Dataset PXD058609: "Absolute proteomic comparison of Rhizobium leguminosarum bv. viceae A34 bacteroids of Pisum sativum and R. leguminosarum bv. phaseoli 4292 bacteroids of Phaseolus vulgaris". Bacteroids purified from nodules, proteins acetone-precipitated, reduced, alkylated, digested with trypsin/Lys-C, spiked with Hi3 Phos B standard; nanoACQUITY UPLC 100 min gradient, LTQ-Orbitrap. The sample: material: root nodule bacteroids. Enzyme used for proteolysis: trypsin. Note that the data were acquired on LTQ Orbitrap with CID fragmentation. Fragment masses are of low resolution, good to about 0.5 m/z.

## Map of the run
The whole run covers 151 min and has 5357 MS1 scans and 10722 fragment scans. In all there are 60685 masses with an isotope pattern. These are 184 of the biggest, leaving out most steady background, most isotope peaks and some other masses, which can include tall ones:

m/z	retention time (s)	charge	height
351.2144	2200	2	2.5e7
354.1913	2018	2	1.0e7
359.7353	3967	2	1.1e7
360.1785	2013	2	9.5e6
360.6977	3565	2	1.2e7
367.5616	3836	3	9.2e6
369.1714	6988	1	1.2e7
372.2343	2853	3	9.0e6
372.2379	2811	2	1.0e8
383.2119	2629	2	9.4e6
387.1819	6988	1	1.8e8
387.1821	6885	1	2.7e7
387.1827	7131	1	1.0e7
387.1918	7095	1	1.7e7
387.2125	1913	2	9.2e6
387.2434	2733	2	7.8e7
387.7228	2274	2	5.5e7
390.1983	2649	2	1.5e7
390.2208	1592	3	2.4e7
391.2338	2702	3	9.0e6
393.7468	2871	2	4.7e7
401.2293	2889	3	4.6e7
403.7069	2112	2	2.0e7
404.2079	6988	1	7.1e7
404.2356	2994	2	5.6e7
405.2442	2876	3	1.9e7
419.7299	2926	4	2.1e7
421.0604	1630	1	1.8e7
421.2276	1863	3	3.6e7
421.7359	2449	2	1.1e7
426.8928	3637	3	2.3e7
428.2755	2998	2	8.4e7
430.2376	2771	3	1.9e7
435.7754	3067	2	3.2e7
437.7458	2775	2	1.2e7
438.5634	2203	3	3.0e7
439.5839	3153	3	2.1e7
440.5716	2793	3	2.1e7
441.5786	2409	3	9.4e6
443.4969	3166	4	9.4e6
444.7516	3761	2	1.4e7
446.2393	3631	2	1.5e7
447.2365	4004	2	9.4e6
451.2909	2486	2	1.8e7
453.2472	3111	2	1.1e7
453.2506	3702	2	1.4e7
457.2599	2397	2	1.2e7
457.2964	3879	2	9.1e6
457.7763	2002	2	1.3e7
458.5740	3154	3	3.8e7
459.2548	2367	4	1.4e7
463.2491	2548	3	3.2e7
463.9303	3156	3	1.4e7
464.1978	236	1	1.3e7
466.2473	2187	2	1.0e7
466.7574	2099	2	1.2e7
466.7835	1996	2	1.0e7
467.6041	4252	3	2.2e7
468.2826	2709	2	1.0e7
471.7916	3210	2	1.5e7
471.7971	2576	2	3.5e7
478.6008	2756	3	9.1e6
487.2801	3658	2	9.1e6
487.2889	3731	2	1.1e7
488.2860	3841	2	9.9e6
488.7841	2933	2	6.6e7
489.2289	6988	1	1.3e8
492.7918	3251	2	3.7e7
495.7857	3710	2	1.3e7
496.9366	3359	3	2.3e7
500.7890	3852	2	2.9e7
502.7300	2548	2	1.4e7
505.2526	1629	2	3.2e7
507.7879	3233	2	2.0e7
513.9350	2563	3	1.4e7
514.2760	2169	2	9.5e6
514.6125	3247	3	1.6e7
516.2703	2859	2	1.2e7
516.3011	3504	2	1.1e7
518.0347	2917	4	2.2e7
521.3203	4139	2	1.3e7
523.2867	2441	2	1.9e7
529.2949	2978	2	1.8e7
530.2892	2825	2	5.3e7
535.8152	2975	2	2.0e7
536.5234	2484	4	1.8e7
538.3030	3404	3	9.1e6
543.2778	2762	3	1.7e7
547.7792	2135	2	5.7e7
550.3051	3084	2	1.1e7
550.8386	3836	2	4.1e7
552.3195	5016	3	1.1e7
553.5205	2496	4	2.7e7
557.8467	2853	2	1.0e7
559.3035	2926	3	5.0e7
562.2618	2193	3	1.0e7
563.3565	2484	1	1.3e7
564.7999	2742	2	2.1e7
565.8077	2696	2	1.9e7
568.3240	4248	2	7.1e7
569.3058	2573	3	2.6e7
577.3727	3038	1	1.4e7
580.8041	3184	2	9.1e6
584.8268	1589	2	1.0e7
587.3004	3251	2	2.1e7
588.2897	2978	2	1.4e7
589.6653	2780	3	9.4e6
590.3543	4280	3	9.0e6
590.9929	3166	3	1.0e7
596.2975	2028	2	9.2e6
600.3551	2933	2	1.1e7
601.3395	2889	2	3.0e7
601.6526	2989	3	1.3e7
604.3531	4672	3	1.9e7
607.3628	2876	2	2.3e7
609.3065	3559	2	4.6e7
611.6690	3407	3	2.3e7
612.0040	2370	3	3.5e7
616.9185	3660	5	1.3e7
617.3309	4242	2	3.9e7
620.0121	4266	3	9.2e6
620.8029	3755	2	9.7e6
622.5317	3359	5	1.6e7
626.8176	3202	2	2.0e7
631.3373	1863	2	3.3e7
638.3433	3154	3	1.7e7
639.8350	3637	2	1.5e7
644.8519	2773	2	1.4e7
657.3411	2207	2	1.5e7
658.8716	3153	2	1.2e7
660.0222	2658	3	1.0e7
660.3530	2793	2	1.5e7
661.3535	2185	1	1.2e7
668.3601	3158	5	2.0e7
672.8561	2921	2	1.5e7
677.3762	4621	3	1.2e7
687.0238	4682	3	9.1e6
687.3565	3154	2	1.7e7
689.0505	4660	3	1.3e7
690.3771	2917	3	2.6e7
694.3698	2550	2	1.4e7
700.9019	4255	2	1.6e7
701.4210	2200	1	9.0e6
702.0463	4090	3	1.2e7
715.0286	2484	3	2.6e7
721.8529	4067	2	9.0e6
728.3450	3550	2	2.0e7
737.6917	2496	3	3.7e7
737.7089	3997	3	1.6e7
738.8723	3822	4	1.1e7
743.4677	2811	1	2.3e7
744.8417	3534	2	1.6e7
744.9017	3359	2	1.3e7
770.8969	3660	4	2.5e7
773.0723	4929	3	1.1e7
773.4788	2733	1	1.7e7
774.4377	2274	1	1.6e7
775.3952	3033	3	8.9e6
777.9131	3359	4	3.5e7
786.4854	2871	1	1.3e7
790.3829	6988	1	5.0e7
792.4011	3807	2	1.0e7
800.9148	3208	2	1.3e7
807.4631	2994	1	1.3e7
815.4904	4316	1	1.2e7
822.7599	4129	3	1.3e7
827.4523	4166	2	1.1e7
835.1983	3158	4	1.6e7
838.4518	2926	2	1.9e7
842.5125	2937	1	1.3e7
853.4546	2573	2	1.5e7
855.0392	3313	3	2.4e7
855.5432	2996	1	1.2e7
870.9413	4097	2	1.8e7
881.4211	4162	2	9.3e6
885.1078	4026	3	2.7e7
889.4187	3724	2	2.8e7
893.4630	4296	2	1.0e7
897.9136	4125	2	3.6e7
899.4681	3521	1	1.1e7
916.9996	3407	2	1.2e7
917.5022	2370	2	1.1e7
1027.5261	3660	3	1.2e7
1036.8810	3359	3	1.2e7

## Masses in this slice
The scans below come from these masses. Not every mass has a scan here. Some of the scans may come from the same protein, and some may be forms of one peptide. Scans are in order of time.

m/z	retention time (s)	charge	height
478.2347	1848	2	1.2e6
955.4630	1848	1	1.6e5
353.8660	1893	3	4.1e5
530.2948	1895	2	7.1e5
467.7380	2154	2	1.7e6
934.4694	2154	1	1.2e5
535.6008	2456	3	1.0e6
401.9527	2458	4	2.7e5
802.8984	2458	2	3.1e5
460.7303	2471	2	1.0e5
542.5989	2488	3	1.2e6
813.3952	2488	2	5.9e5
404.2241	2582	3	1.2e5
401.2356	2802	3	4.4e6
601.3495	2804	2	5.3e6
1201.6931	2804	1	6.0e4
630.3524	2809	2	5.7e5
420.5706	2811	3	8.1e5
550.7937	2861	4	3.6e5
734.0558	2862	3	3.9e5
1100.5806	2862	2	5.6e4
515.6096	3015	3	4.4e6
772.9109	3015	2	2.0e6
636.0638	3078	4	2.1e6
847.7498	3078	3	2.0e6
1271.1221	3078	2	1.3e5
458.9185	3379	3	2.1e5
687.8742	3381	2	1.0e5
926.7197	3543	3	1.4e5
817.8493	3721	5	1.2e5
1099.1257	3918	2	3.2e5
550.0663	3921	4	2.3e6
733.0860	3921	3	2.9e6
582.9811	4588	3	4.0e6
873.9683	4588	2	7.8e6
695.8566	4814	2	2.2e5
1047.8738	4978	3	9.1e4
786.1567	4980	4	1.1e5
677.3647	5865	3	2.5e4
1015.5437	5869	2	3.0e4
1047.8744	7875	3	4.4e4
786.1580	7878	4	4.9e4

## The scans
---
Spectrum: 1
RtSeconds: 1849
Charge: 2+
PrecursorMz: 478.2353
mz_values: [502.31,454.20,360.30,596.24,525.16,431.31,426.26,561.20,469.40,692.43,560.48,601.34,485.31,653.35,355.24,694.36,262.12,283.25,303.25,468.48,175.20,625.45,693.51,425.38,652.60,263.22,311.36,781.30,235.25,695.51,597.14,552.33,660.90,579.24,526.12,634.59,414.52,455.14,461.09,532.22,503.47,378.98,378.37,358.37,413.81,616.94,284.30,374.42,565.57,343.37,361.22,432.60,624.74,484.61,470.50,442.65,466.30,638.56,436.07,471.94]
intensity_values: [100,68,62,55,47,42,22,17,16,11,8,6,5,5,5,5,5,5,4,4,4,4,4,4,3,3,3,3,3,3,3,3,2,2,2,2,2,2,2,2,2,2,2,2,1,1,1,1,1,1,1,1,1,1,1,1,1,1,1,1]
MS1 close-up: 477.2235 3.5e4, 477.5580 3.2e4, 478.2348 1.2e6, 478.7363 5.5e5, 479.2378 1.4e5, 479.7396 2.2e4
Assignments:
- 175.20: y1 +R
- 303.25: y2 +Q
- 360.30: y3 +G
- 431.31: y4 +A
- 502.31: y5 +A
- 601.34: y6 +V
- 355.24: b3 +[Gln->pyro-Glu]-QEN
- 454.20: b4 +V
- 525.16: b5 +A
- 596.24: b6 +A
- 653.35: b7 +G
- 781.30: b8 +Q
- 485.31: y5-NH3
- 579.24: b6-NH3
- 426.26: a4
- 469.40: precursor-H2O²⁺
- 361.22: y3 iso1
- 455.14: b4 iso1
- 503.47: y5 iso1
- 526.12: b5 iso1
- 597.14: b6 iso1
Interpretation: [Gln->pyro-Glu]-QENVAAGQR
Estimated confidence: 0.99
Protein: Fructose-bisphosphate aldolase (DLJ82_2169, A0A2Z4YGZ9)

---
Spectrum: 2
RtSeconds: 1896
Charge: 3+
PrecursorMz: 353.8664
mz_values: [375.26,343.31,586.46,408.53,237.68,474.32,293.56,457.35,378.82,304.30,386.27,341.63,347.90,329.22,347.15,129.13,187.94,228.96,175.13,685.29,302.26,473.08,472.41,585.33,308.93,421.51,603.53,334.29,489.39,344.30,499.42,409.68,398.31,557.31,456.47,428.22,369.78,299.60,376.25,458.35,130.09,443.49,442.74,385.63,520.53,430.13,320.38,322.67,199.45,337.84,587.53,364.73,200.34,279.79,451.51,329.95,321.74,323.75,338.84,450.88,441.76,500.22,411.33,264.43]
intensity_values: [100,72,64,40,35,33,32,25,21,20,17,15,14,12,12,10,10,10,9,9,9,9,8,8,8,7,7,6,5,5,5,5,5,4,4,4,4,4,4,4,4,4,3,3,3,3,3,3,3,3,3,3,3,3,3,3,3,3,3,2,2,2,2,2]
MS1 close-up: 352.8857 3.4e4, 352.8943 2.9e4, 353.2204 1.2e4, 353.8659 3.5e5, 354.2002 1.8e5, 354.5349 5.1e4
Assignments:
- 175.13: y1 +R
- 304.30: y2 +E
- 375.26: y3 +A
- 474.32: y4 +V
- 237.68: y4²⁺
- 302.26: y5²⁺ +E
- 337.84: y6²⁺ +A
- 386.27: b4
- 457.35: b5 +A
- 586.46: b6 +E
- 293.56: b6²⁺
- 685.29: b7 +V
- 343.31: b7²⁺
- 378.82: b8²⁺ +A
- 347.90: precursor-H2O³⁺
- 376.25: y3 iso1
- 458.35: b5 iso1
- 587.53: b6 iso1
Interpretation: KASVAEVAER
Estimated confidence: 0.99
Protein: Fructose-bisphosphate aldolase (DLJ82_2169, A0A2Z4YGZ9)

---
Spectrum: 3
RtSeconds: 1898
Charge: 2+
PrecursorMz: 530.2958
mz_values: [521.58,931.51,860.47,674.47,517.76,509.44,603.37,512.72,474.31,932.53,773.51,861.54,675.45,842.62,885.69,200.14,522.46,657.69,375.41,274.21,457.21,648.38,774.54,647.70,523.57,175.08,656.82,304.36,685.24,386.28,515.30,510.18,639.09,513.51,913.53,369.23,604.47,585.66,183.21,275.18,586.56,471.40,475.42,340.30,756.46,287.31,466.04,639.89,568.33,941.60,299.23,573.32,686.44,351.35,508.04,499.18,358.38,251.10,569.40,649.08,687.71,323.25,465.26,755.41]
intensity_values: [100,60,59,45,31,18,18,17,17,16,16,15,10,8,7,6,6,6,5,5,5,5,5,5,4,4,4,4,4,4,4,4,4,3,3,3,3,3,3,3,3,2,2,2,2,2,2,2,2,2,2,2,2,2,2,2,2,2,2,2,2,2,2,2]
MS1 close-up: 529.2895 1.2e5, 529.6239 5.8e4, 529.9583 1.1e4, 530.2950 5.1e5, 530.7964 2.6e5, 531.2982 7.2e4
The same neutral mass as scan 2, in a different charge state and at about the same time. Shared peaks include that scan's b4, y1, y2 and y4.
Assignments:
- 175.08: y1 +R
- 304.36: y2 +E
- 474.31: y4 +VA
- 603.37: y5 +E
- 674.47: y6 +A
- 773.51: y7 +V
- 860.47: y8 +S
- 931.51: y9 +A
- 200.14: b2 +KA
- 287.31: b3 +S
- 386.28: b4 +V
- 755.41: y7-H2O
- 913.53: y9-H2O
- 183.21: b2-NH3
- 369.23: b4-NH3
- 568.33: b6-H2O
- 521.58: precursor-H2O²⁺
- 475.42: y4 iso1
- 604.47: y5 iso1
- 675.45: y6 iso1
- 774.54: y7 iso1
- 861.54: y8 iso1
- 932.53: y9 iso1
Interpretation: KASVAEVAER
Estimated confidence: 0.99
Protein: Fructose-bisphosphate aldolase (DLJ82_2169, A0A2Z4YGZ9)

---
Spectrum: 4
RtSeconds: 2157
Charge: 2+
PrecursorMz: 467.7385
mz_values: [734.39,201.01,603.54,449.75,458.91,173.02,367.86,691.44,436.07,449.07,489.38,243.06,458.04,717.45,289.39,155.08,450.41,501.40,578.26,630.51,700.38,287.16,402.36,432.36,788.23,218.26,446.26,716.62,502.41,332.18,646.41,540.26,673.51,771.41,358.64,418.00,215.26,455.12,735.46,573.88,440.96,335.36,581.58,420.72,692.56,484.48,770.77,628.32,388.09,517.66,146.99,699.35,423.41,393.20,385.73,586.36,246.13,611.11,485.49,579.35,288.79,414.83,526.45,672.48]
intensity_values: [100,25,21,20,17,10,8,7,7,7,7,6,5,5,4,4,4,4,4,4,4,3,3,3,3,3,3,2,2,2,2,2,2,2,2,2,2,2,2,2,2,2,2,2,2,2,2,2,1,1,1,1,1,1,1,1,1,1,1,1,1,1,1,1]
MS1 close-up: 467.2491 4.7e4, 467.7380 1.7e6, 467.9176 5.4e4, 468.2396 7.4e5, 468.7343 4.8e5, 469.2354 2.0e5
Assignments:
- 218.26: y2 +AK
- 289.39: y3 +A
- 402.36: y4 +L
- 489.38: y5 +S
- 603.54: y6 +N
- 734.39: y7 +M
- 367.86: y7²⁺
- 432.36: y8²⁺ +E
- 201.01: b2 +AE
- 332.18: b3 +M
- 446.26: b4 +N
- 646.41: b6 +SL
- 700.38: b7-NH3
- 771.41: b8-NH3
- 173.02: a2
- 458.91: precursor-H2O²⁺
- 735.46: y7 iso1
Interpretation: AEMNSLAAK
Estimated confidence: 0.99
Protein: Fructose-bisphosphate aldolase (DLJ82_2169, A0A2Z4YGZ9)

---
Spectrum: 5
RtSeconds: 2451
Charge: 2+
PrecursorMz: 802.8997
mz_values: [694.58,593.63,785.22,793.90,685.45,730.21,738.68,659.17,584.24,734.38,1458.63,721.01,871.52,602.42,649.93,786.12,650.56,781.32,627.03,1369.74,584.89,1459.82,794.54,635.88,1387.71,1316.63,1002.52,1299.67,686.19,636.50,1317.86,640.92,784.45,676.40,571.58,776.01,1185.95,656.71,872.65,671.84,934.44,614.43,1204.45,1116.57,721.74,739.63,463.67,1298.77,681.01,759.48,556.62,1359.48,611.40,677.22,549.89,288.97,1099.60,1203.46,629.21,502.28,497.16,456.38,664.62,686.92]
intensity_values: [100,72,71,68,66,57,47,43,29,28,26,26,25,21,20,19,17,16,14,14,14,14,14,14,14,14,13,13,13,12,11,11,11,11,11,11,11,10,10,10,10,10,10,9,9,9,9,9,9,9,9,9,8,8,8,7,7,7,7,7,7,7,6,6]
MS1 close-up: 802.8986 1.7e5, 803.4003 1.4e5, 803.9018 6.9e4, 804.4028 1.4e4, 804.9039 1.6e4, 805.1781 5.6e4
Against scan 4, this peptide measures about 670.32 Da heavier. Recurring here: scan 4's y3 and y7. Moved by the same mass: scan 4's b2 to 871.52 (b7 here), b3 to 1002.52 (b8 here), b4 to 1116.57 (b9 here), b6 to 1316.63 (b11 here).
Assignments:
- 288.97: y3 +AAK
- 734.38: y7
- 934.44: y9 +AE
- 614.43: y11²⁺ +HR
- 738.68: y13²⁺ +FT
- 871.52: b7
- 1002.52: b8 +M
- 1116.57: b9 +N
- 1203.46: b10 +S
- 602.42: b10²⁺
- 1316.63: b11 +L
- 659.17: b11²⁺
- 1387.71: b12 +A
- 694.58: b12²⁺
- 1458.63: b13 +A
- 730.21: b13²⁺
- 497.16: b4-H2O
- 1099.60: b9-NH3
- 549.89: b9-H2O²⁺
- 1299.67: b11-NH3
- 1369.74: b12-H2O
- 793.90: precursor-H2O²⁺
- 872.65: b7 iso1
- 1459.82: b13 iso1
Interpretation: EFTHRAEMNSLAAK
Estimated confidence: 0.99
Protein: Fructose-bisphosphate aldolase (DLJ82_2169, A0A2Z4YGZ9)

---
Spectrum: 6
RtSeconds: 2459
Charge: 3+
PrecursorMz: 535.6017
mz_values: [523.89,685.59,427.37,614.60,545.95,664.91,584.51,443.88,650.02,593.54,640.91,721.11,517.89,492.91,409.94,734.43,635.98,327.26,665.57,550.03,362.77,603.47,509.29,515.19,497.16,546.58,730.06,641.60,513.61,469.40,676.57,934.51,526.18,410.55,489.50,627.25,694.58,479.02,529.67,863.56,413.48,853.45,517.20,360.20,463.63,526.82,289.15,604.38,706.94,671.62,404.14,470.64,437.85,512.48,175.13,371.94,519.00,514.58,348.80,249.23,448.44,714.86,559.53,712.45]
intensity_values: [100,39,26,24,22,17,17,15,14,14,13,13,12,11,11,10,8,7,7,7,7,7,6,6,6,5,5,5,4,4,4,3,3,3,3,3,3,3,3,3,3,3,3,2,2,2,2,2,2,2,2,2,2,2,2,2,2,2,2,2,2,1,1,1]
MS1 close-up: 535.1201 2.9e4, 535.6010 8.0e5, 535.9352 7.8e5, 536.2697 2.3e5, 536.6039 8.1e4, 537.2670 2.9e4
The same neutral mass as scan 5, in a different charge state and at about the same time. Shared peaks include scan 5's b12²⁺, y3, y7, y9 and y11²⁺.
Assignments:
- 289.15: y3 +AAK
- 489.50: y5 +SL
- 603.47: y6 +N
- 734.43: y7 +M
- 863.56: y8 +E
- 934.51: y9 +A
- 545.95: y10²⁺ +R
- 614.60: y11²⁺ +H
- 409.94: y11³⁺
- 664.91: y12²⁺ +T
- 443.88: y12³⁺
- 515.19: b4
- 694.58: b12²⁺
- 360.20: b3-H2O
- 497.16: b4-H2O
- 853.45: b7-H2O
- 427.37: b7-H2O²⁺
- 593.54: b10-H2O²⁺
- 650.02: b11-H2O²⁺
- 685.59: b12-H2O²⁺
- 721.11: b13-H2O²⁺
- 492.91: b8-H2O²⁺ or y13³⁺
- 604.38: y6 iso1
Interpretation: EFTHRAEMNSLAAK
Estimated confidence: 0.99
Protein: Fructose-bisphosphate aldolase (DLJ82_2169, A0A2Z4YGZ9)

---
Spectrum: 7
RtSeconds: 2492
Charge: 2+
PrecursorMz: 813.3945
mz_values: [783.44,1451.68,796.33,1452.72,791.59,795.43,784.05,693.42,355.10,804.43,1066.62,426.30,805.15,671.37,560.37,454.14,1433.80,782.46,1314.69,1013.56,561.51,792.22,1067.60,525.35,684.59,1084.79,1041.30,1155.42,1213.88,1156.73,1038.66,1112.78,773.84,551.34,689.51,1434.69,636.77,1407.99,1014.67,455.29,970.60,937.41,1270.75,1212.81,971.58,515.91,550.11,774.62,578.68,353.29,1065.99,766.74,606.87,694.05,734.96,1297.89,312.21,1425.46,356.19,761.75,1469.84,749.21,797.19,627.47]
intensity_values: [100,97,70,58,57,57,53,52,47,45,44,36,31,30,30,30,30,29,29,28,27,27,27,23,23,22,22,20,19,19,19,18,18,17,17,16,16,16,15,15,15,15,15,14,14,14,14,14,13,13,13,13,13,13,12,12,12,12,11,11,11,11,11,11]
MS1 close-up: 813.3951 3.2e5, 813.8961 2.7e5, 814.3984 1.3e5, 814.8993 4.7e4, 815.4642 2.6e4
Relative to scan 1, this peptide measures about 670.32 Da heavier. Shared peaks include that scan's b3, b4 and b5. Shifted by that mass: scan 1's b8 to 1451.68 (b13 here).
Assignments:
- 312.21: y2 +HR
- 560.37: y4 +FT
- 689.51: y5 +E
- 515.91: y8²⁺ +GQR
- 551.34: y9²⁺ +A
- 693.42: y12²⁺ +NVA
- 355.10: b3 +[Gln->pyro-Glu]-QEN
- 454.14: b4 +V
- 525.35: b5 +A
- 937.41: b9
- 1066.62: b10 +E
- 1314.69: b12 +FT
- 1451.68: b13 +H
- 1013.56: y8-NH3
- 1433.80: b13-H2O
- 426.30: a4
- 804.43: precursor-H2O²⁺
- 356.19: b3 iso1
- 1014.67: y8-NH3 iso1
- 1067.60: b10 iso1
- 1452.72: b13 iso1
Interpretation: [Gln->pyro-Glu]-QENVAAGQREFTHR
Estimated confidence: 0.99
Protein: Fructose-bisphosphate aldolase (DLJ82_2169, A0A2Z4YGZ9)

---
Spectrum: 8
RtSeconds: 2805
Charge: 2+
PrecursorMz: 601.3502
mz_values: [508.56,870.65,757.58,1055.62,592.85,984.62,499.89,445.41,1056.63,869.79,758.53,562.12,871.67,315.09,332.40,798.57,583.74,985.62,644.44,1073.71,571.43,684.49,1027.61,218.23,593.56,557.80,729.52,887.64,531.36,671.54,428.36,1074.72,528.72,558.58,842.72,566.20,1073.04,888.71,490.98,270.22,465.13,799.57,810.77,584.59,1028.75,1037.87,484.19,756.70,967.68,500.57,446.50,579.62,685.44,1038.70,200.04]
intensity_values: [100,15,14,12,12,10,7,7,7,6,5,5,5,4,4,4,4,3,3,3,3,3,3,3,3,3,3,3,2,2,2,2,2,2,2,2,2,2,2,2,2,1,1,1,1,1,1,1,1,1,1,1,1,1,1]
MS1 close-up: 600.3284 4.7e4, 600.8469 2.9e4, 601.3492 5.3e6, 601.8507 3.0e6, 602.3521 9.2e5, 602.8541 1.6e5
Assignments:
- 218.23: y2 +AK
- 332.40: y3 +N
- 445.41: y4 +L
- 671.54: y6 +LI
- 508.56: y9²⁺ +STR
- 531.36: b5
- 644.44: b6 +L
- 757.58: b7 +I
- 870.65: b8 +L
- 984.62: b9 +N
- 1055.62: b10 +A
- 428.36: y4-NH3
- 729.52: a7
- 1027.61: a10
- 446.50: y4 iso1
- 758.53: b7 iso1
- 871.67: b8 iso1
- 985.62: b9 iso1
- 1056.63: b10 iso1
Interpretation: ADSTRLILNAK
Estimated confidence: 0.99
Protein: Nitrogenase iron protein (nifH, A0A0A1EN49)

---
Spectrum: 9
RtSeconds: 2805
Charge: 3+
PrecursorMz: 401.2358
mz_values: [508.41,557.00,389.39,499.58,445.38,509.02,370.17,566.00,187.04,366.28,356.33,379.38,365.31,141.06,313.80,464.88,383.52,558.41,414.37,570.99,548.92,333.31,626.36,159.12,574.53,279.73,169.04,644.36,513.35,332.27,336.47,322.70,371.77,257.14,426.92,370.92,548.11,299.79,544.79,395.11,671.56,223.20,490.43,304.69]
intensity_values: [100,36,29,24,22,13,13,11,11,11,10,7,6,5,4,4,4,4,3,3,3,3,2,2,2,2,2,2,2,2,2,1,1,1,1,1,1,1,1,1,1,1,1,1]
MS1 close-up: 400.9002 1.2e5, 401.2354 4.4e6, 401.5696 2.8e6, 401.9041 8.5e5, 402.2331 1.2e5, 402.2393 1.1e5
Assignments:
- 445.38: y4
- 558.41: y5 +I
- 414.37: y7²⁺ +RL
- 464.88: y8²⁺ +T
- 508.41: y9²⁺ +S
- 566.00: y10²⁺ +D
- 187.04: b2 +AD
- 379.38: b7²⁺
- 499.58: y9-H2O²⁺
- 557.00: y10-H2O²⁺
- 626.36: b6-H2O
- 313.80: b6-H2O²⁺
- 370.17: b7-H2O²⁺
- 159.12: a2
Interpretation: ADSTRLILNAK
Estimated confidence: 0.99
Protein: Nitrogenase iron protein (nifH, A0A0A1EN49)

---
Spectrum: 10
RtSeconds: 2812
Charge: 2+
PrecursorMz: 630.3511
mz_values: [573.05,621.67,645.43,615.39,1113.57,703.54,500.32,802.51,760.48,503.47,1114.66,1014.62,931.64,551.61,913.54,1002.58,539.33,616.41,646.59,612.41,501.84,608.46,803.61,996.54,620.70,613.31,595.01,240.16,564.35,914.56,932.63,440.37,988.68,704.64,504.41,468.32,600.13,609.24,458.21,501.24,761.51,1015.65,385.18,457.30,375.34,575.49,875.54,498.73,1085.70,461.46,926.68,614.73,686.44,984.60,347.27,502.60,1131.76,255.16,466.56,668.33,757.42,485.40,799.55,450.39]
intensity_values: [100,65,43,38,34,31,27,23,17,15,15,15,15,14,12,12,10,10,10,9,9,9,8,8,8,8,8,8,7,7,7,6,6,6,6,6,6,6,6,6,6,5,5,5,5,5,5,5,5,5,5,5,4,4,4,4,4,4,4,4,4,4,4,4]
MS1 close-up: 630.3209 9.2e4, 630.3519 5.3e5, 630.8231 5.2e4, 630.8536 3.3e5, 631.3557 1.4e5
Assignments:
- 347.27: y3 +TVK
- 503.47: y4 +R
- 703.54: y6 +AE
- 802.51: y7 +V
- 931.64: y8 +E
- 1002.58: y9 +A
- 501.84: y9²⁺
- 551.61: y10²⁺ +V
- 595.01: y11²⁺ +S
- 458.21: b5
- 757.42: b8 +VAE
- 913.54: b9 +R
- 1014.62: b10 +T
- 1113.57: b11 +V
- 485.40: y4-H2O
- 615.39: y5-NH3
- 686.44: y6-NH3
- 984.60: y9-H2O
- 240.16: b3-H2O
- 440.37: b5-H2O
- 539.33: b6-H2O
- 996.54: b10-H2O
- 1085.70: a11
- 621.67: precursor-H2O²⁺
- 504.41: y4 iso1
- 616.41: y5-NH3 iso1
- 704.64: y6 iso1
- 803.61: y7 iso1
- 932.63: y8 iso1
- 1015.65: b10 iso1
- 1114.66: b11 iso1
Interpretation: ASVAEVAERTVK
Estimated confidence: 0.99
Protein: Fructose-bisphosphate aldolase (DLJ82_2169, A0A2Z4YGZ9)

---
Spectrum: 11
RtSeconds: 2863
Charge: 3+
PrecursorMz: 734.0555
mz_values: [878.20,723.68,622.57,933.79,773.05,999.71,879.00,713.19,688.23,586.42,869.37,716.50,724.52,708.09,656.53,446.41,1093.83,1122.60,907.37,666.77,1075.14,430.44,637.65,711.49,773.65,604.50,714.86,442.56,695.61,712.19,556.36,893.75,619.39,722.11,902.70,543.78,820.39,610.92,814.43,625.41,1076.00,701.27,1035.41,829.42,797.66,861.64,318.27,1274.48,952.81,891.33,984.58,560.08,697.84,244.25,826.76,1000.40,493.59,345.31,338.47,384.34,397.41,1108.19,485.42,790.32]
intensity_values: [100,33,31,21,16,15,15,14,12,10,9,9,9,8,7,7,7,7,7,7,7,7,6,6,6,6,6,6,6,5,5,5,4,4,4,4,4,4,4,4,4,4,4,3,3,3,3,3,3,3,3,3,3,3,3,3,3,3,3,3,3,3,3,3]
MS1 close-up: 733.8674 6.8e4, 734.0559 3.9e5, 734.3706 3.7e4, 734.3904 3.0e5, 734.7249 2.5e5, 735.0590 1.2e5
Assignments:
- 345.31: y3 +VAR
- 442.56: y4 +P
- 637.65: y12²⁺
- 688.23: y13²⁺ +T
- 723.68: y14²⁺ +A
- 878.20: y17²⁺ +PLV
- 999.71: y19²⁺ +DQ
- 318.27: b3 +TTD
- 446.41: b4 +Q
- 826.76: b8
- 869.37: y17-H2O²⁺
- 622.57: y18-H2O³⁺
- 773.05: b15²⁺ or y15²⁺
Interpretation: TTDQPLVATHSNAHALTPVAR
Estimated confidence: 0.99
Protein: Peptidase (GUK36_22335, A0A6P0DIP2)

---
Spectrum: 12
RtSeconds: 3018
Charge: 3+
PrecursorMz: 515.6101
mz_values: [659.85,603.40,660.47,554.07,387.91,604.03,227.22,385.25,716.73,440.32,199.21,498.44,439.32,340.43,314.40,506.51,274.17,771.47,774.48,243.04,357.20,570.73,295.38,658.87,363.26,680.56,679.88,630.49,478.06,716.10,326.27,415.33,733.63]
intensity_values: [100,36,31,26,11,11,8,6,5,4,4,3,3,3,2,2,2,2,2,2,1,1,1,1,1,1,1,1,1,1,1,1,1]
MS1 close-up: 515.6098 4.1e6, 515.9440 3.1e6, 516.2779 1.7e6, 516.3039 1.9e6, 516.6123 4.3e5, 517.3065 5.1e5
Assignments:
- 774.48: y7
- 387.91: y7²⁺
- 554.07: y10²⁺ +GC[Carbamidomethyl]D
- 603.40: y11²⁺ +V
- 659.85: y12²⁺ +I
- 440.32: y12³⁺
- 716.73: y13²⁺ +L
- 227.22: b2 +IL
- 340.43: b3 +I
- 439.32: b4 +V
- 771.47: b7 +GC[Carbamidomethyl]D
- 199.21: a2
Interpretation: ILIVGC[Carbamidomethyl]DPKADSTR
Estimated confidence: 0.99
Protein: Nitrogenase iron protein (nifH, A0A0A1EN49)

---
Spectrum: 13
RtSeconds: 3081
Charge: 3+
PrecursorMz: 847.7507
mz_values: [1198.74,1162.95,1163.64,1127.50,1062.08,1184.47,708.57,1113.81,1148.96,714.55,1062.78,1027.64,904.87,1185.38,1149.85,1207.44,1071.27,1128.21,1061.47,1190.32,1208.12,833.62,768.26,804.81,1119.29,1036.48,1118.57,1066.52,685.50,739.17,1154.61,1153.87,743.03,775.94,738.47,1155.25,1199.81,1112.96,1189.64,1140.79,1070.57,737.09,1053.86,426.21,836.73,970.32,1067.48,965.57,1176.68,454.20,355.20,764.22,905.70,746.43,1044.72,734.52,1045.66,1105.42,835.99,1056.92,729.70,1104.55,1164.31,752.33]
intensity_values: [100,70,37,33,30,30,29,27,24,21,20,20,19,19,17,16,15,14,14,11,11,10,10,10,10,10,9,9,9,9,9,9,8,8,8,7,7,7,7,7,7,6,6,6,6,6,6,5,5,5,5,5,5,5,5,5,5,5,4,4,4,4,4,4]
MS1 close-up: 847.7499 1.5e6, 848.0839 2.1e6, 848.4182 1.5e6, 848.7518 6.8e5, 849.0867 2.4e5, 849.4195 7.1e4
Relative to scan 7, this peptide measures about 915.46 Da heavier. The peaks in common include scan 7's b3, b4 and b10.
Assignments:
- 734.52: y7
- 738.47: y13²⁺
- 1044.72: y19²⁺
- 355.20: b3 +[Gln->pyro-Glu]-QEN
- 454.20: b4 +V
- 1066.52: b10
- 904.87: b16²⁺
- 1070.57: b19²⁺ +MNS
- 1127.50: b20²⁺ +L
- 1162.95: b21²⁺ +A
- 1061.47: b19-H2O²⁺
- 426.21: a4
- 804.81: b14²⁺ or y22-H2O³⁺
- 1067.48: b10 iso1
Interpretation: [Gln->pyro-Glu]-QENVAAGQREFTHRAEMNSLAAK
Estimated confidence: 0.90
Protein: Fructose-bisphosphate aldolase (DLJ82_2169, A0A2Z4YGZ9)

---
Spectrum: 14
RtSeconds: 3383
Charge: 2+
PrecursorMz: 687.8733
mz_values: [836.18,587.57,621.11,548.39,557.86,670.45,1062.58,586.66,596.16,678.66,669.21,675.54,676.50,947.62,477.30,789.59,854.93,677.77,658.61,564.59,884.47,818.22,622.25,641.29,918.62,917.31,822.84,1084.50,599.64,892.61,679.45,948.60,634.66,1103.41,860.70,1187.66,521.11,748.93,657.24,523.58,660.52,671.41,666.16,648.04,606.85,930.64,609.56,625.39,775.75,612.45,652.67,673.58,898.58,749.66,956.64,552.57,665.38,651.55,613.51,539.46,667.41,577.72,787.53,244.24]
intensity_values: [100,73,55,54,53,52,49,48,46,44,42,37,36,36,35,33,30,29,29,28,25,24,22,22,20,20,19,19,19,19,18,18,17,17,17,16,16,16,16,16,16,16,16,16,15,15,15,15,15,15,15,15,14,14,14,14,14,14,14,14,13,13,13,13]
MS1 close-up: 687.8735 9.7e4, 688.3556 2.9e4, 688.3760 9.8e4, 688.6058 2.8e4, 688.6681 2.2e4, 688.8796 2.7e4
Assignments:
- 477.30: y4
- 548.39: y5 +A
- 676.50: y6 +K
- 789.59: y7 +L
- 860.70: y8 +A
- 947.62: y9 +S
- 1062.58: y10 +D
- 596.16: y11²⁺ +Q
- 652.67: y12²⁺ +L
- 898.58: b9
- 930.64: y9-NH3
- 678.66: precursor-H2O²⁺
- 948.60: y9 iso1
Interpretation: ALQDSALKAWSGK
Estimated confidence: 0.99
Protein: Fructose-bisphosphate aldolase (DLJ82_2169, A0A2Z4YGZ9)

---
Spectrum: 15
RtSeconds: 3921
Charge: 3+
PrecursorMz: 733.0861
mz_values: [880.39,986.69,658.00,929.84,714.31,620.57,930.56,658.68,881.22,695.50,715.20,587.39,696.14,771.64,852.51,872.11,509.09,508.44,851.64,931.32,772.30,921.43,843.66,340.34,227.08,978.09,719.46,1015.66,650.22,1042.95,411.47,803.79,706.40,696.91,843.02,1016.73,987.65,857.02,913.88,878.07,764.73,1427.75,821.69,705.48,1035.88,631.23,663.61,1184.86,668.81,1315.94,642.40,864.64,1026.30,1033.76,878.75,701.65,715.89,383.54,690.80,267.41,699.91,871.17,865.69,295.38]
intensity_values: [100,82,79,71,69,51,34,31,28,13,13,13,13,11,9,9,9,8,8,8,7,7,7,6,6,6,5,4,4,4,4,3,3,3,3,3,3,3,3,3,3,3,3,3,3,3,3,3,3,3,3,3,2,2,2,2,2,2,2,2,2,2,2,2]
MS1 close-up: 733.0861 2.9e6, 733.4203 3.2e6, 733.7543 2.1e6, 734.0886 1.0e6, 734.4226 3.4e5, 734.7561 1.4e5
Relative to scan 12, this peptide measures about 652.43 Da heavier. The peaks in common include scan 12's b2 and b3. Shifted by that mass, divided by the ion's charge: scan 12's y7²⁺ to 714.31 (y13²⁺ here), y10²⁺ to 880.39 (y16²⁺ here), y11²⁺ to 929.84 (y17²⁺ here), y12³⁺ to 658.00 (y18³⁺ here), y13²⁺ to 1042.95 (y19²⁺ here).
Assignments:
- 1015.66: y9
- 508.44: y9²⁺
- 714.31: y13²⁺
- 851.64: y15²⁺ +C[Carbamidomethyl]D
- 880.39: y16²⁺ +G
- 587.39: y16³⁺
- 929.84: y17²⁺ +V
- 658.00: y18³⁺ +I
- 1042.95: y19²⁺ +L
- 695.50: y19³⁺
- 227.08: b2 +IL
- 340.34: b3 +I
- 1026.30: b19²⁺
- 771.64: y14²⁺ or b7
- 1016.73: y9 iso1
Interpretation: ILIVGC[Carbamidomethyl]DPKADSTRLILNAK
Estimated confidence: 0.90
Protein: Nitrogenase iron protein (nifH, A0A0A1EN49)

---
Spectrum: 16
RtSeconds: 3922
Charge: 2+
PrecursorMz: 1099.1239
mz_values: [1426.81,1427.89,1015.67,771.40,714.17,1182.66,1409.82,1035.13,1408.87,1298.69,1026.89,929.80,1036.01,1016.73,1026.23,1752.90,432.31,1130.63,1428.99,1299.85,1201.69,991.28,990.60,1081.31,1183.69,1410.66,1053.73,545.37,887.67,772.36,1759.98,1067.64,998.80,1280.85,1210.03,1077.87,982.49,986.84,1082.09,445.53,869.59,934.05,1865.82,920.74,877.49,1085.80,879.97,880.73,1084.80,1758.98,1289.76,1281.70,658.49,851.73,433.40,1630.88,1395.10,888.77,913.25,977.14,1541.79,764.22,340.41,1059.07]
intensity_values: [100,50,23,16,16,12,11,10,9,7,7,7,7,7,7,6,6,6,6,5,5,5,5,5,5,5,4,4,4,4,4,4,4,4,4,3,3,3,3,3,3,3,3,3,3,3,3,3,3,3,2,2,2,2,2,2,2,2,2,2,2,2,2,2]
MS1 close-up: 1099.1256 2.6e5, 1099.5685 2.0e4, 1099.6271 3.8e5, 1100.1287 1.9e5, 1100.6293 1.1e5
The same neutral mass as scan 15, in a different charge state and at about the same time. Recurring here: that scan's y9, y13²⁺ and y16²⁺.
Assignments:
- 1015.67: y9
- 1130.63: y10 +D
- 1201.69: y11 +A
- 1426.81: y13 +PK
- 714.17: y13²⁺
- 1541.79: y14 +D
- 1758.98: y16 +GC[Carbamidomethyl]
- 879.97: y16²⁺
- 771.40: b7
- 1067.64: b10 +PKA
- 1182.66: b11 +D
- 1752.90: b16
- 1408.87: y13-H2O
- 1409.82: y13-NH3
- 772.36: b7 iso1
- 1016.73: y9 iso1
- 1410.66: y13-NH3 iso1
- 1427.89: y13 iso1
Interpretation: ILIVGC[Carbamidomethyl]DPKADSTRLILNAK
Estimated confidence: 0.99
Protein: Nitrogenase iron protein (nifH, A0A0A1EN49)

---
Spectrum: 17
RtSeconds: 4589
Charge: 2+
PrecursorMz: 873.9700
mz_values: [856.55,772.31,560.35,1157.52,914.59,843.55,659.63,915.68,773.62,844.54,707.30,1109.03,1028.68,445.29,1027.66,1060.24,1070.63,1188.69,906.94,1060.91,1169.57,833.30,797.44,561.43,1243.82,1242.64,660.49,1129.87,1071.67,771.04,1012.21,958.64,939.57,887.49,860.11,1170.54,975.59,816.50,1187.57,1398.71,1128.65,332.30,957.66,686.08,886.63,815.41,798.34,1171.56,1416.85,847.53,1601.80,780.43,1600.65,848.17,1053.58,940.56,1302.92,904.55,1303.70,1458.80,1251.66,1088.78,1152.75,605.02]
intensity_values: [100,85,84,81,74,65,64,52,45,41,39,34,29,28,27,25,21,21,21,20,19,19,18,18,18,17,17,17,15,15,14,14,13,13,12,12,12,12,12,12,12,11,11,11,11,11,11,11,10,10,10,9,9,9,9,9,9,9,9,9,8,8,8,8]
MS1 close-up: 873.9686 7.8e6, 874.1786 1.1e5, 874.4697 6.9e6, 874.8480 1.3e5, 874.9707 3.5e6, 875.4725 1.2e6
Assignments:
- 332.30: y3 +GQK
- 445.29: y4 +L
- 560.35: y5 +D
- 772.31: y7 +LV
- 843.55: y8 +A
- 914.59: y9 +A
- 1027.66: y10 +L
- 1128.65: y11 +T
- 1242.64: y12 +N
- 686.08: y13²⁺ +Q
- 833.30: b8
- 904.55: b9 +A
- 975.59: b10 +A
- 1187.57: b12 +LV
- 815.41: b8-H2O
- 816.50: b8-NH3
- 887.49: b9-NH3
- 1070.63: b11-H2O
- 1169.57: b12-H2O
- 1398.71: b14-NH3
- 561.43: y5 iso1
- 844.54: y8 iso1
- 915.68: y9 iso1
- 1071.67: b11-H2O iso1
- 1170.54: b12-H2O iso1
Interpretation: STTSQNTLAALVDLGQK
Estimated confidence: 0.99
Protein: Nitrogenase iron protein (nifH, A0A0A1EN49)

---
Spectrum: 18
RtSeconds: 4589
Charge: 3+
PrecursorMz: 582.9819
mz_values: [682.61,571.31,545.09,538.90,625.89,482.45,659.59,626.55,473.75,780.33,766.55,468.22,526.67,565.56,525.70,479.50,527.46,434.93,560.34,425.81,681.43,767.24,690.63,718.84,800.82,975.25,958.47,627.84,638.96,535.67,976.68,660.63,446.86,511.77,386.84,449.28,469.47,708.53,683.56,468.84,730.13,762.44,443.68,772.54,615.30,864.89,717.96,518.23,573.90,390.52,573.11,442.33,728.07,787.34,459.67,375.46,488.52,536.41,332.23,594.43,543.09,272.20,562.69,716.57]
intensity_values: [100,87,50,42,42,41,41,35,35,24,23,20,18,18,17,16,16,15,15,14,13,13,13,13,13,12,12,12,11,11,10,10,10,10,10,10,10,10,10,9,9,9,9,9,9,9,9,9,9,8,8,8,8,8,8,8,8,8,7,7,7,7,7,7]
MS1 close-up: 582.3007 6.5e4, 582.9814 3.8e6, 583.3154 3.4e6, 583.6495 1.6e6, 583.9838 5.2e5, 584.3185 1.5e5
The same neutral mass as scan 17, at another charge and at about the same time. Shared peaks include that scan's y3, y5 and y7.
Assignments:
- 332.23: y3 +GQK
- 560.34: y5 +DL
- 659.59: y6 +V
- 772.54: y7 +L
- 386.84: y7²⁺
- 488.52: b10²⁺
- 545.09: b11²⁺ +L
- 594.43: b12²⁺ +V
- 708.53: b14²⁺ +DL
- 800.82: b16²⁺ +GQ
- 272.20: b3-H2O
- 728.07: b15-H2O²⁺
- 660.63: y6 iso1
Interpretation: STTSQNTLAALVDLGQK
Estimated confidence: 0.90
Protein: Nitrogenase iron protein (nifH, A0A0A1EN49)

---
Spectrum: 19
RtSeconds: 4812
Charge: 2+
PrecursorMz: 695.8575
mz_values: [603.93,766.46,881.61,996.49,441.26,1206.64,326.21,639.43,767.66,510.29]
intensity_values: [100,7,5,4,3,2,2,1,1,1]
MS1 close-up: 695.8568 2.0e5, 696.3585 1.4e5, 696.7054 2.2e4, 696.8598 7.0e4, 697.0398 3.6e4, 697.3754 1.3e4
Assignments:
- 766.46: y6
- 881.61: y7 +D
- 441.26: y7²⁺
- 996.49: y8 +D
- 1206.64: y10 +PL
- 603.93: y10²⁺
- 510.29: b5
Interpretation: LAPLDDPFEFAR
Estimated confidence: 0.90
Protein: Glutathione S-transferase family protein (ELI03_04730, A0A4Q8Y4S5)

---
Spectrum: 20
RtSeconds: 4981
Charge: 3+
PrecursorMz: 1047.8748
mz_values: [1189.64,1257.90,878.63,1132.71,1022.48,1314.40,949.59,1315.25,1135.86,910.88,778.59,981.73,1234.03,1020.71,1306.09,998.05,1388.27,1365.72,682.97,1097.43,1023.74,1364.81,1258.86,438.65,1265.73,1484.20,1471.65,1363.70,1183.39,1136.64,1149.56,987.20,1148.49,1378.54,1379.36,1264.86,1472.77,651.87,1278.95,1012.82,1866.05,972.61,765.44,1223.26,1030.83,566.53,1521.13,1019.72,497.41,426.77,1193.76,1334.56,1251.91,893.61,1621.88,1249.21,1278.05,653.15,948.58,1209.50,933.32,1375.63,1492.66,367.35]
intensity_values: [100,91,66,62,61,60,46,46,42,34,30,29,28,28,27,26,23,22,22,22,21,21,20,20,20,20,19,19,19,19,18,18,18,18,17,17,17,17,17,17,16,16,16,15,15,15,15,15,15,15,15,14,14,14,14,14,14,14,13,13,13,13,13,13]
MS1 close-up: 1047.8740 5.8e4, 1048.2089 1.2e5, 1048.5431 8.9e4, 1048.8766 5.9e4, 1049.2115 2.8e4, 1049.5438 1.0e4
Assignments:
- 367.35: y3 +GYK
- 566.53: y5 +KA
- 778.59: y7 +VL
- 893.61: y8 +D
- 1022.48: y9 +E
- 1135.86: y10 +L
- 1264.86: y11 +E
- 1621.88: y14 +EDL
- 933.32: y17²⁺ +GSV
- 1097.43: y20²⁺ +AQE
- 1132.71: y21²⁺ +A
- 1257.90: y23²⁺ +HL
- 1314.40: y24²⁺ +L
- 1363.70: y25²⁺ +V
- 981.73: y27³⁺ +DT
- 765.44: b7
- 878.63: b8 +L
- 949.59: b9 +A
- 1020.71: b10 +A
- 1388.27: b26²⁺
- 497.41: b5-H2O
- 1223.26: b23-H2O²⁺
Interpretation: AQDTVLHLAAQEGSVEDLELEDVLKAGYK
Estimated confidence: 0.99
Protein: a variant or close relative of Nitrogenase iron protein (nifH, A0A0A1EN49)

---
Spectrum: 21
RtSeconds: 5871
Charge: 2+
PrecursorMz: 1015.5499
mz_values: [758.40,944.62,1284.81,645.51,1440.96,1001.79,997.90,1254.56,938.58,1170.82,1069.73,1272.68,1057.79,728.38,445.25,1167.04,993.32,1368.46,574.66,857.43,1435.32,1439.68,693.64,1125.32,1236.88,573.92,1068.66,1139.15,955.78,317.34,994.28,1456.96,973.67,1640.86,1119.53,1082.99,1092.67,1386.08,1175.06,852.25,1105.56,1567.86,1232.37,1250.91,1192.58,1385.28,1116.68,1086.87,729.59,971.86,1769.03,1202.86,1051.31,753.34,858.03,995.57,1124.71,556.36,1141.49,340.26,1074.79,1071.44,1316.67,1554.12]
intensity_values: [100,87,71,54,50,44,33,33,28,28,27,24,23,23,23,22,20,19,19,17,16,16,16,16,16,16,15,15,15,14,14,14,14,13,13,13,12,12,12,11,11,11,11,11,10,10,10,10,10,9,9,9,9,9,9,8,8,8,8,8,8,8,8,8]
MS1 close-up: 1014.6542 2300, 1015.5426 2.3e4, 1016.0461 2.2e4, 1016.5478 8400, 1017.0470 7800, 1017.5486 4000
Assignments:
- 317.34: y3 +AAR
- 445.25: y4 +Q
- 645.51: y6 +AE
- 758.40: y7 +L
- 857.43: y8 +V
- 944.62: y9 +S
- 1057.79: y10 +L
- 1170.82: y11 +L
- 1284.81: y12 +N
- 1440.96: y14 +GV
- 1554.12: y15 +L
- 1640.86: y16 +S
- 973.67: b10
- 1086.87: b11 +L
- 1272.68: b13 +SV
- 1386.08: b14 +L
- 1456.96: b15 +A
- 556.36: y5-H2O
- 728.38: b8-H2O
- 1068.66: b11-H2O
- 1069.73: b11-NH3
- 1567.86: b16-H2O
Interpretation: SGNMSLGVNLLSVLAEQAAR
Estimated confidence: 0.90
Protein: 4-hydroxy-tetrahydrodipicolinate reductase (dapB, A0ABF7QTX8)

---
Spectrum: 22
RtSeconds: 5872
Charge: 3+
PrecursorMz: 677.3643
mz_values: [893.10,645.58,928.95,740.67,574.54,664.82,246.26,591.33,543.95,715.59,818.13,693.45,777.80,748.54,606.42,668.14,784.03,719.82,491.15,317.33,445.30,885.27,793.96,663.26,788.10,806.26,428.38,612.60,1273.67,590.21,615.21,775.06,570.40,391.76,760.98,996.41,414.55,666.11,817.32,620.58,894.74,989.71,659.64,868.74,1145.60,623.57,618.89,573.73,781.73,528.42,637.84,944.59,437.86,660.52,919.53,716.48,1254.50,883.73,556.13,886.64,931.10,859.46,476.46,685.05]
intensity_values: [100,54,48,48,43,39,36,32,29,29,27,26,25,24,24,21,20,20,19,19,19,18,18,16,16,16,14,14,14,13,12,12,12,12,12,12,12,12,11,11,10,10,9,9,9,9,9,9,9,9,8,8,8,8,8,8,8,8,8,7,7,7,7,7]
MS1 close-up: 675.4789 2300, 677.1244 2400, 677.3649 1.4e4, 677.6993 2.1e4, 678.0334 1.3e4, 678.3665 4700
The same neutral mass as scan 21, at another charge and at about the same time. Recurring here: that scan's y3, y4, y6 and y9.
Assignments:
- 246.26: y2 +AR
- 317.33: y3 +A
- 445.30: y4 +Q
- 574.54: y5 +E
- 645.58: y6 +A
- 944.59: y9 +SVL
- 777.80: y15²⁺
- 886.64: y17²⁺ +MS
- 590.21: b6
- 543.95: b11²⁺
- 693.45: b14²⁺ +SVL
- 893.10: b18²⁺
- 928.95: b19²⁺ +A
- 428.38: y4-NH3
Interpretation: SGNMSLGVNLLSVLAEQAAR
Estimated confidence: 0.90
Protein: 4-hydroxy-tetrahydrodipicolinate reductase (dapB, A0ABF7QTX8)

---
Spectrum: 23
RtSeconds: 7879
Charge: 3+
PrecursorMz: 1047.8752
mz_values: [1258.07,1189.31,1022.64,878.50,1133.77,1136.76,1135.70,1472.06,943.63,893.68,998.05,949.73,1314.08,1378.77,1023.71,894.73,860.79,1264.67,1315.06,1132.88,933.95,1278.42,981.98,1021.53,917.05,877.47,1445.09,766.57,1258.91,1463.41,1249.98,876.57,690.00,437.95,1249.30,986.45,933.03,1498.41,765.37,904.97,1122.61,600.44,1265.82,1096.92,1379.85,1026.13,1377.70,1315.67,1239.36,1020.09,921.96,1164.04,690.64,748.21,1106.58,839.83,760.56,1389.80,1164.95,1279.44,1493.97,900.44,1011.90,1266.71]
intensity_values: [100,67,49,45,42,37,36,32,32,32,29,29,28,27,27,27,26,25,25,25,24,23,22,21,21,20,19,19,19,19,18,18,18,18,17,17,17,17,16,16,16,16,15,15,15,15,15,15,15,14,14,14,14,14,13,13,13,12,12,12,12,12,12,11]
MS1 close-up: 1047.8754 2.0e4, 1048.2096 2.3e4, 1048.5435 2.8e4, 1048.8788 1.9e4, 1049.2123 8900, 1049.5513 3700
Same precursor as scan 20, but 48 min later. Shared peaks include scan 20's b9, y8, y9, y10, y11, y17²⁺, y21²⁺ and y23²⁺.
Assignments:
- 893.68: y8
- 1022.64: y9 +E
- 1135.70: y10 +L
- 1264.67: y11 +E
- 1377.70: y12 +L
- 933.03: y17²⁺
- 1132.88: y21²⁺
- 1189.31: y22²⁺ +L
- 1258.07: y23²⁺ +H
- 943.63: y26³⁺ +TVL
- 1472.06: y27²⁺ +D
- 765.37: b7
- 878.50: b8 +L
- 949.73: b9 +A
- 1498.41: b28²⁺
- 760.56: y7-H2O
- 600.44: a6
- 876.57: y8-NH3 or y24³⁺
- 1023.71: y9 iso1
- 1265.82: y11 iso1
Interpretation: AQDTVLHLAAQEGSVEDLELEDVLKAGYK
Estimated confidence: 0.99
Protein: a variant or close relative of Nitrogenase iron protein (nifH, A0A0A1EN49)

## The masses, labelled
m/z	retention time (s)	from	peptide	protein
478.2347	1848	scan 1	[Gln->pyro-Glu]-QENVAAGQR	Fructose-bisphosphate aldolase (A0A2Z4YGZ9)
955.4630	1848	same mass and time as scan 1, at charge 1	[Gln->pyro-Glu]-QENVAAGQR	Fructose-bisphosphate aldolase (A0A2Z4YGZ9)
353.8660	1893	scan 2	KASVAEVAER	Fructose-bisphosphate aldolase (A0A2Z4YGZ9)
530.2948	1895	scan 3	KASVAEVAER	Fructose-bisphosphate aldolase (A0A2Z4YGZ9)
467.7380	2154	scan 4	AEMNSLAAK	Fructose-bisphosphate aldolase (A0A2Z4YGZ9)
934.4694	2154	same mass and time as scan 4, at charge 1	AEMNSLAAK	Fructose-bisphosphate aldolase (A0A2Z4YGZ9)
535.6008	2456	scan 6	EFTHRAEMNSLAAK	Fructose-bisphosphate aldolase (A0A2Z4YGZ9)
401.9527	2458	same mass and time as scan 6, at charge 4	EFTHRAEMNSLAAK	Fructose-bisphosphate aldolase (A0A2Z4YGZ9)
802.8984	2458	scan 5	EFTHRAEMNSLAAK	Fructose-bisphosphate aldolase (A0A2Z4YGZ9)
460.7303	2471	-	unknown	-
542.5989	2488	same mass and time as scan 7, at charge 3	[Gln->pyro-Glu]-QENVAAGQREFTHR	Fructose-bisphosphate aldolase (A0A2Z4YGZ9)
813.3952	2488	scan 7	[Gln->pyro-Glu]-QENVAAGQREFTHR	Fructose-bisphosphate aldolase (A0A2Z4YGZ9)
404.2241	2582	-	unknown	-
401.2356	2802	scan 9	ADSTRLILNAK	nifH
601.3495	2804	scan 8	ADSTRLILNAK	nifH
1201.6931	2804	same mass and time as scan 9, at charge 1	ADSTRLILNAK	nifH
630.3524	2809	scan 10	ASVAEVAERTVK	Fructose-bisphosphate aldolase (A0A2Z4YGZ9)
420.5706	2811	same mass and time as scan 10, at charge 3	ASVAEVAERTVK	Fructose-bisphosphate aldolase (A0A2Z4YGZ9)
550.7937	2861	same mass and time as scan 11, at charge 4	TTDQPLVATHSNAHALTPVAR	Peptidase (A0A6P0DIP2)
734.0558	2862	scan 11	TTDQPLVATHSNAHALTPVAR	Peptidase (A0A6P0DIP2)
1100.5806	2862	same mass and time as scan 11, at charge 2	TTDQPLVATHSNAHALTPVAR	Peptidase (A0A6P0DIP2)
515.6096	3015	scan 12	ILIVGC[Carbamidomethyl]DPKADSTR	nifH
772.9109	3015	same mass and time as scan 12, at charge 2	ILIVGC[Carbamidomethyl]DPKADSTR	nifH
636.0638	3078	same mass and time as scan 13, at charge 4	[Gln->pyro-Glu]-QENVAAGQREFTHRAEMNSLAAK	Fructose-bisphosphate aldolase (A0A2Z4YGZ9)
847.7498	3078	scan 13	[Gln->pyro-Glu]-QENVAAGQREFTHRAEMNSLAAK	Fructose-bisphosphate aldolase (A0A2Z4YGZ9)
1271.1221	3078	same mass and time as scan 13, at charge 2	[Gln->pyro-Glu]-QENVAAGQREFTHRAEMNSLAAK	Fructose-bisphosphate aldolase (A0A2Z4YGZ9)
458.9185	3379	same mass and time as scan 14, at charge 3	ALQDSALKAWSGK	Fructose-bisphosphate aldolase (A0A2Z4YGZ9)
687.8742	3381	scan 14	ALQDSALKAWSGK	Fructose-bisphosphate aldolase (A0A2Z4YGZ9)
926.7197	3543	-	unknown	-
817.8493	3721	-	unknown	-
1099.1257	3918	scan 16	ILIVGC[Carbamidomethyl]DPKADSTRLILNAK	nifH
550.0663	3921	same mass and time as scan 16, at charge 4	ILIVGC[Carbamidomethyl]DPKADSTRLILNAK	nifH
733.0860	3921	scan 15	ILIVGC[Carbamidomethyl]DPKADSTRLILNAK	nifH
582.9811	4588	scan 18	STTSQNTLAALVDLGQK	nifH
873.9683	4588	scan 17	STTSQNTLAALVDLGQK	nifH
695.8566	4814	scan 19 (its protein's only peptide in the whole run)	LAPLDDPFEFAR	Glutathione S-transferase family protein (A0A4Q8Y4S5) (rests on one peptide)
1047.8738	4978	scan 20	AQDTVLHLAAQEGSVEDLELEDVLKAGYK	a variant or close relative of nifH
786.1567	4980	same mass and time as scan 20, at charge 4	AQDTVLHLAAQEGSVEDLELEDVLKAGYK	a variant or close relative of nifH
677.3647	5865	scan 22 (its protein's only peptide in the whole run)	SGNMSLGVNLLSVLAEQAAR	dapB (rests on one peptide)
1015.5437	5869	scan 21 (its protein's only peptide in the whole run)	SGNMSLGVNLLSVLAEQAAR	dapB (rests on one peptide)
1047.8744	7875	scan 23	AQDTVLHLAAQEGSVEDLELEDVLKAGYK	a variant or close relative of nifH
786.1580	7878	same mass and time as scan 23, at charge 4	AQDTVLHLAAQEGSVEDLELEDVLKAGYK	a variant or close relative of nifH

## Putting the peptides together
- Scans 1, 2, 3, 4, 5, 6, 7, 10, 13 and 14: 8 peptides of Fructose-bisphosphate aldolase (DLJ82_2169, A0A2Z4YGZ9). These scans cover residues 234-246 and 295-330 of its 341 residues.
- Scans 8, 9, 12, 15, 16, 17, 18, 20 and 23: 5 peptides of Nitrogenase iron protein (nifH, A0A0A1EN49) or of its close relatives.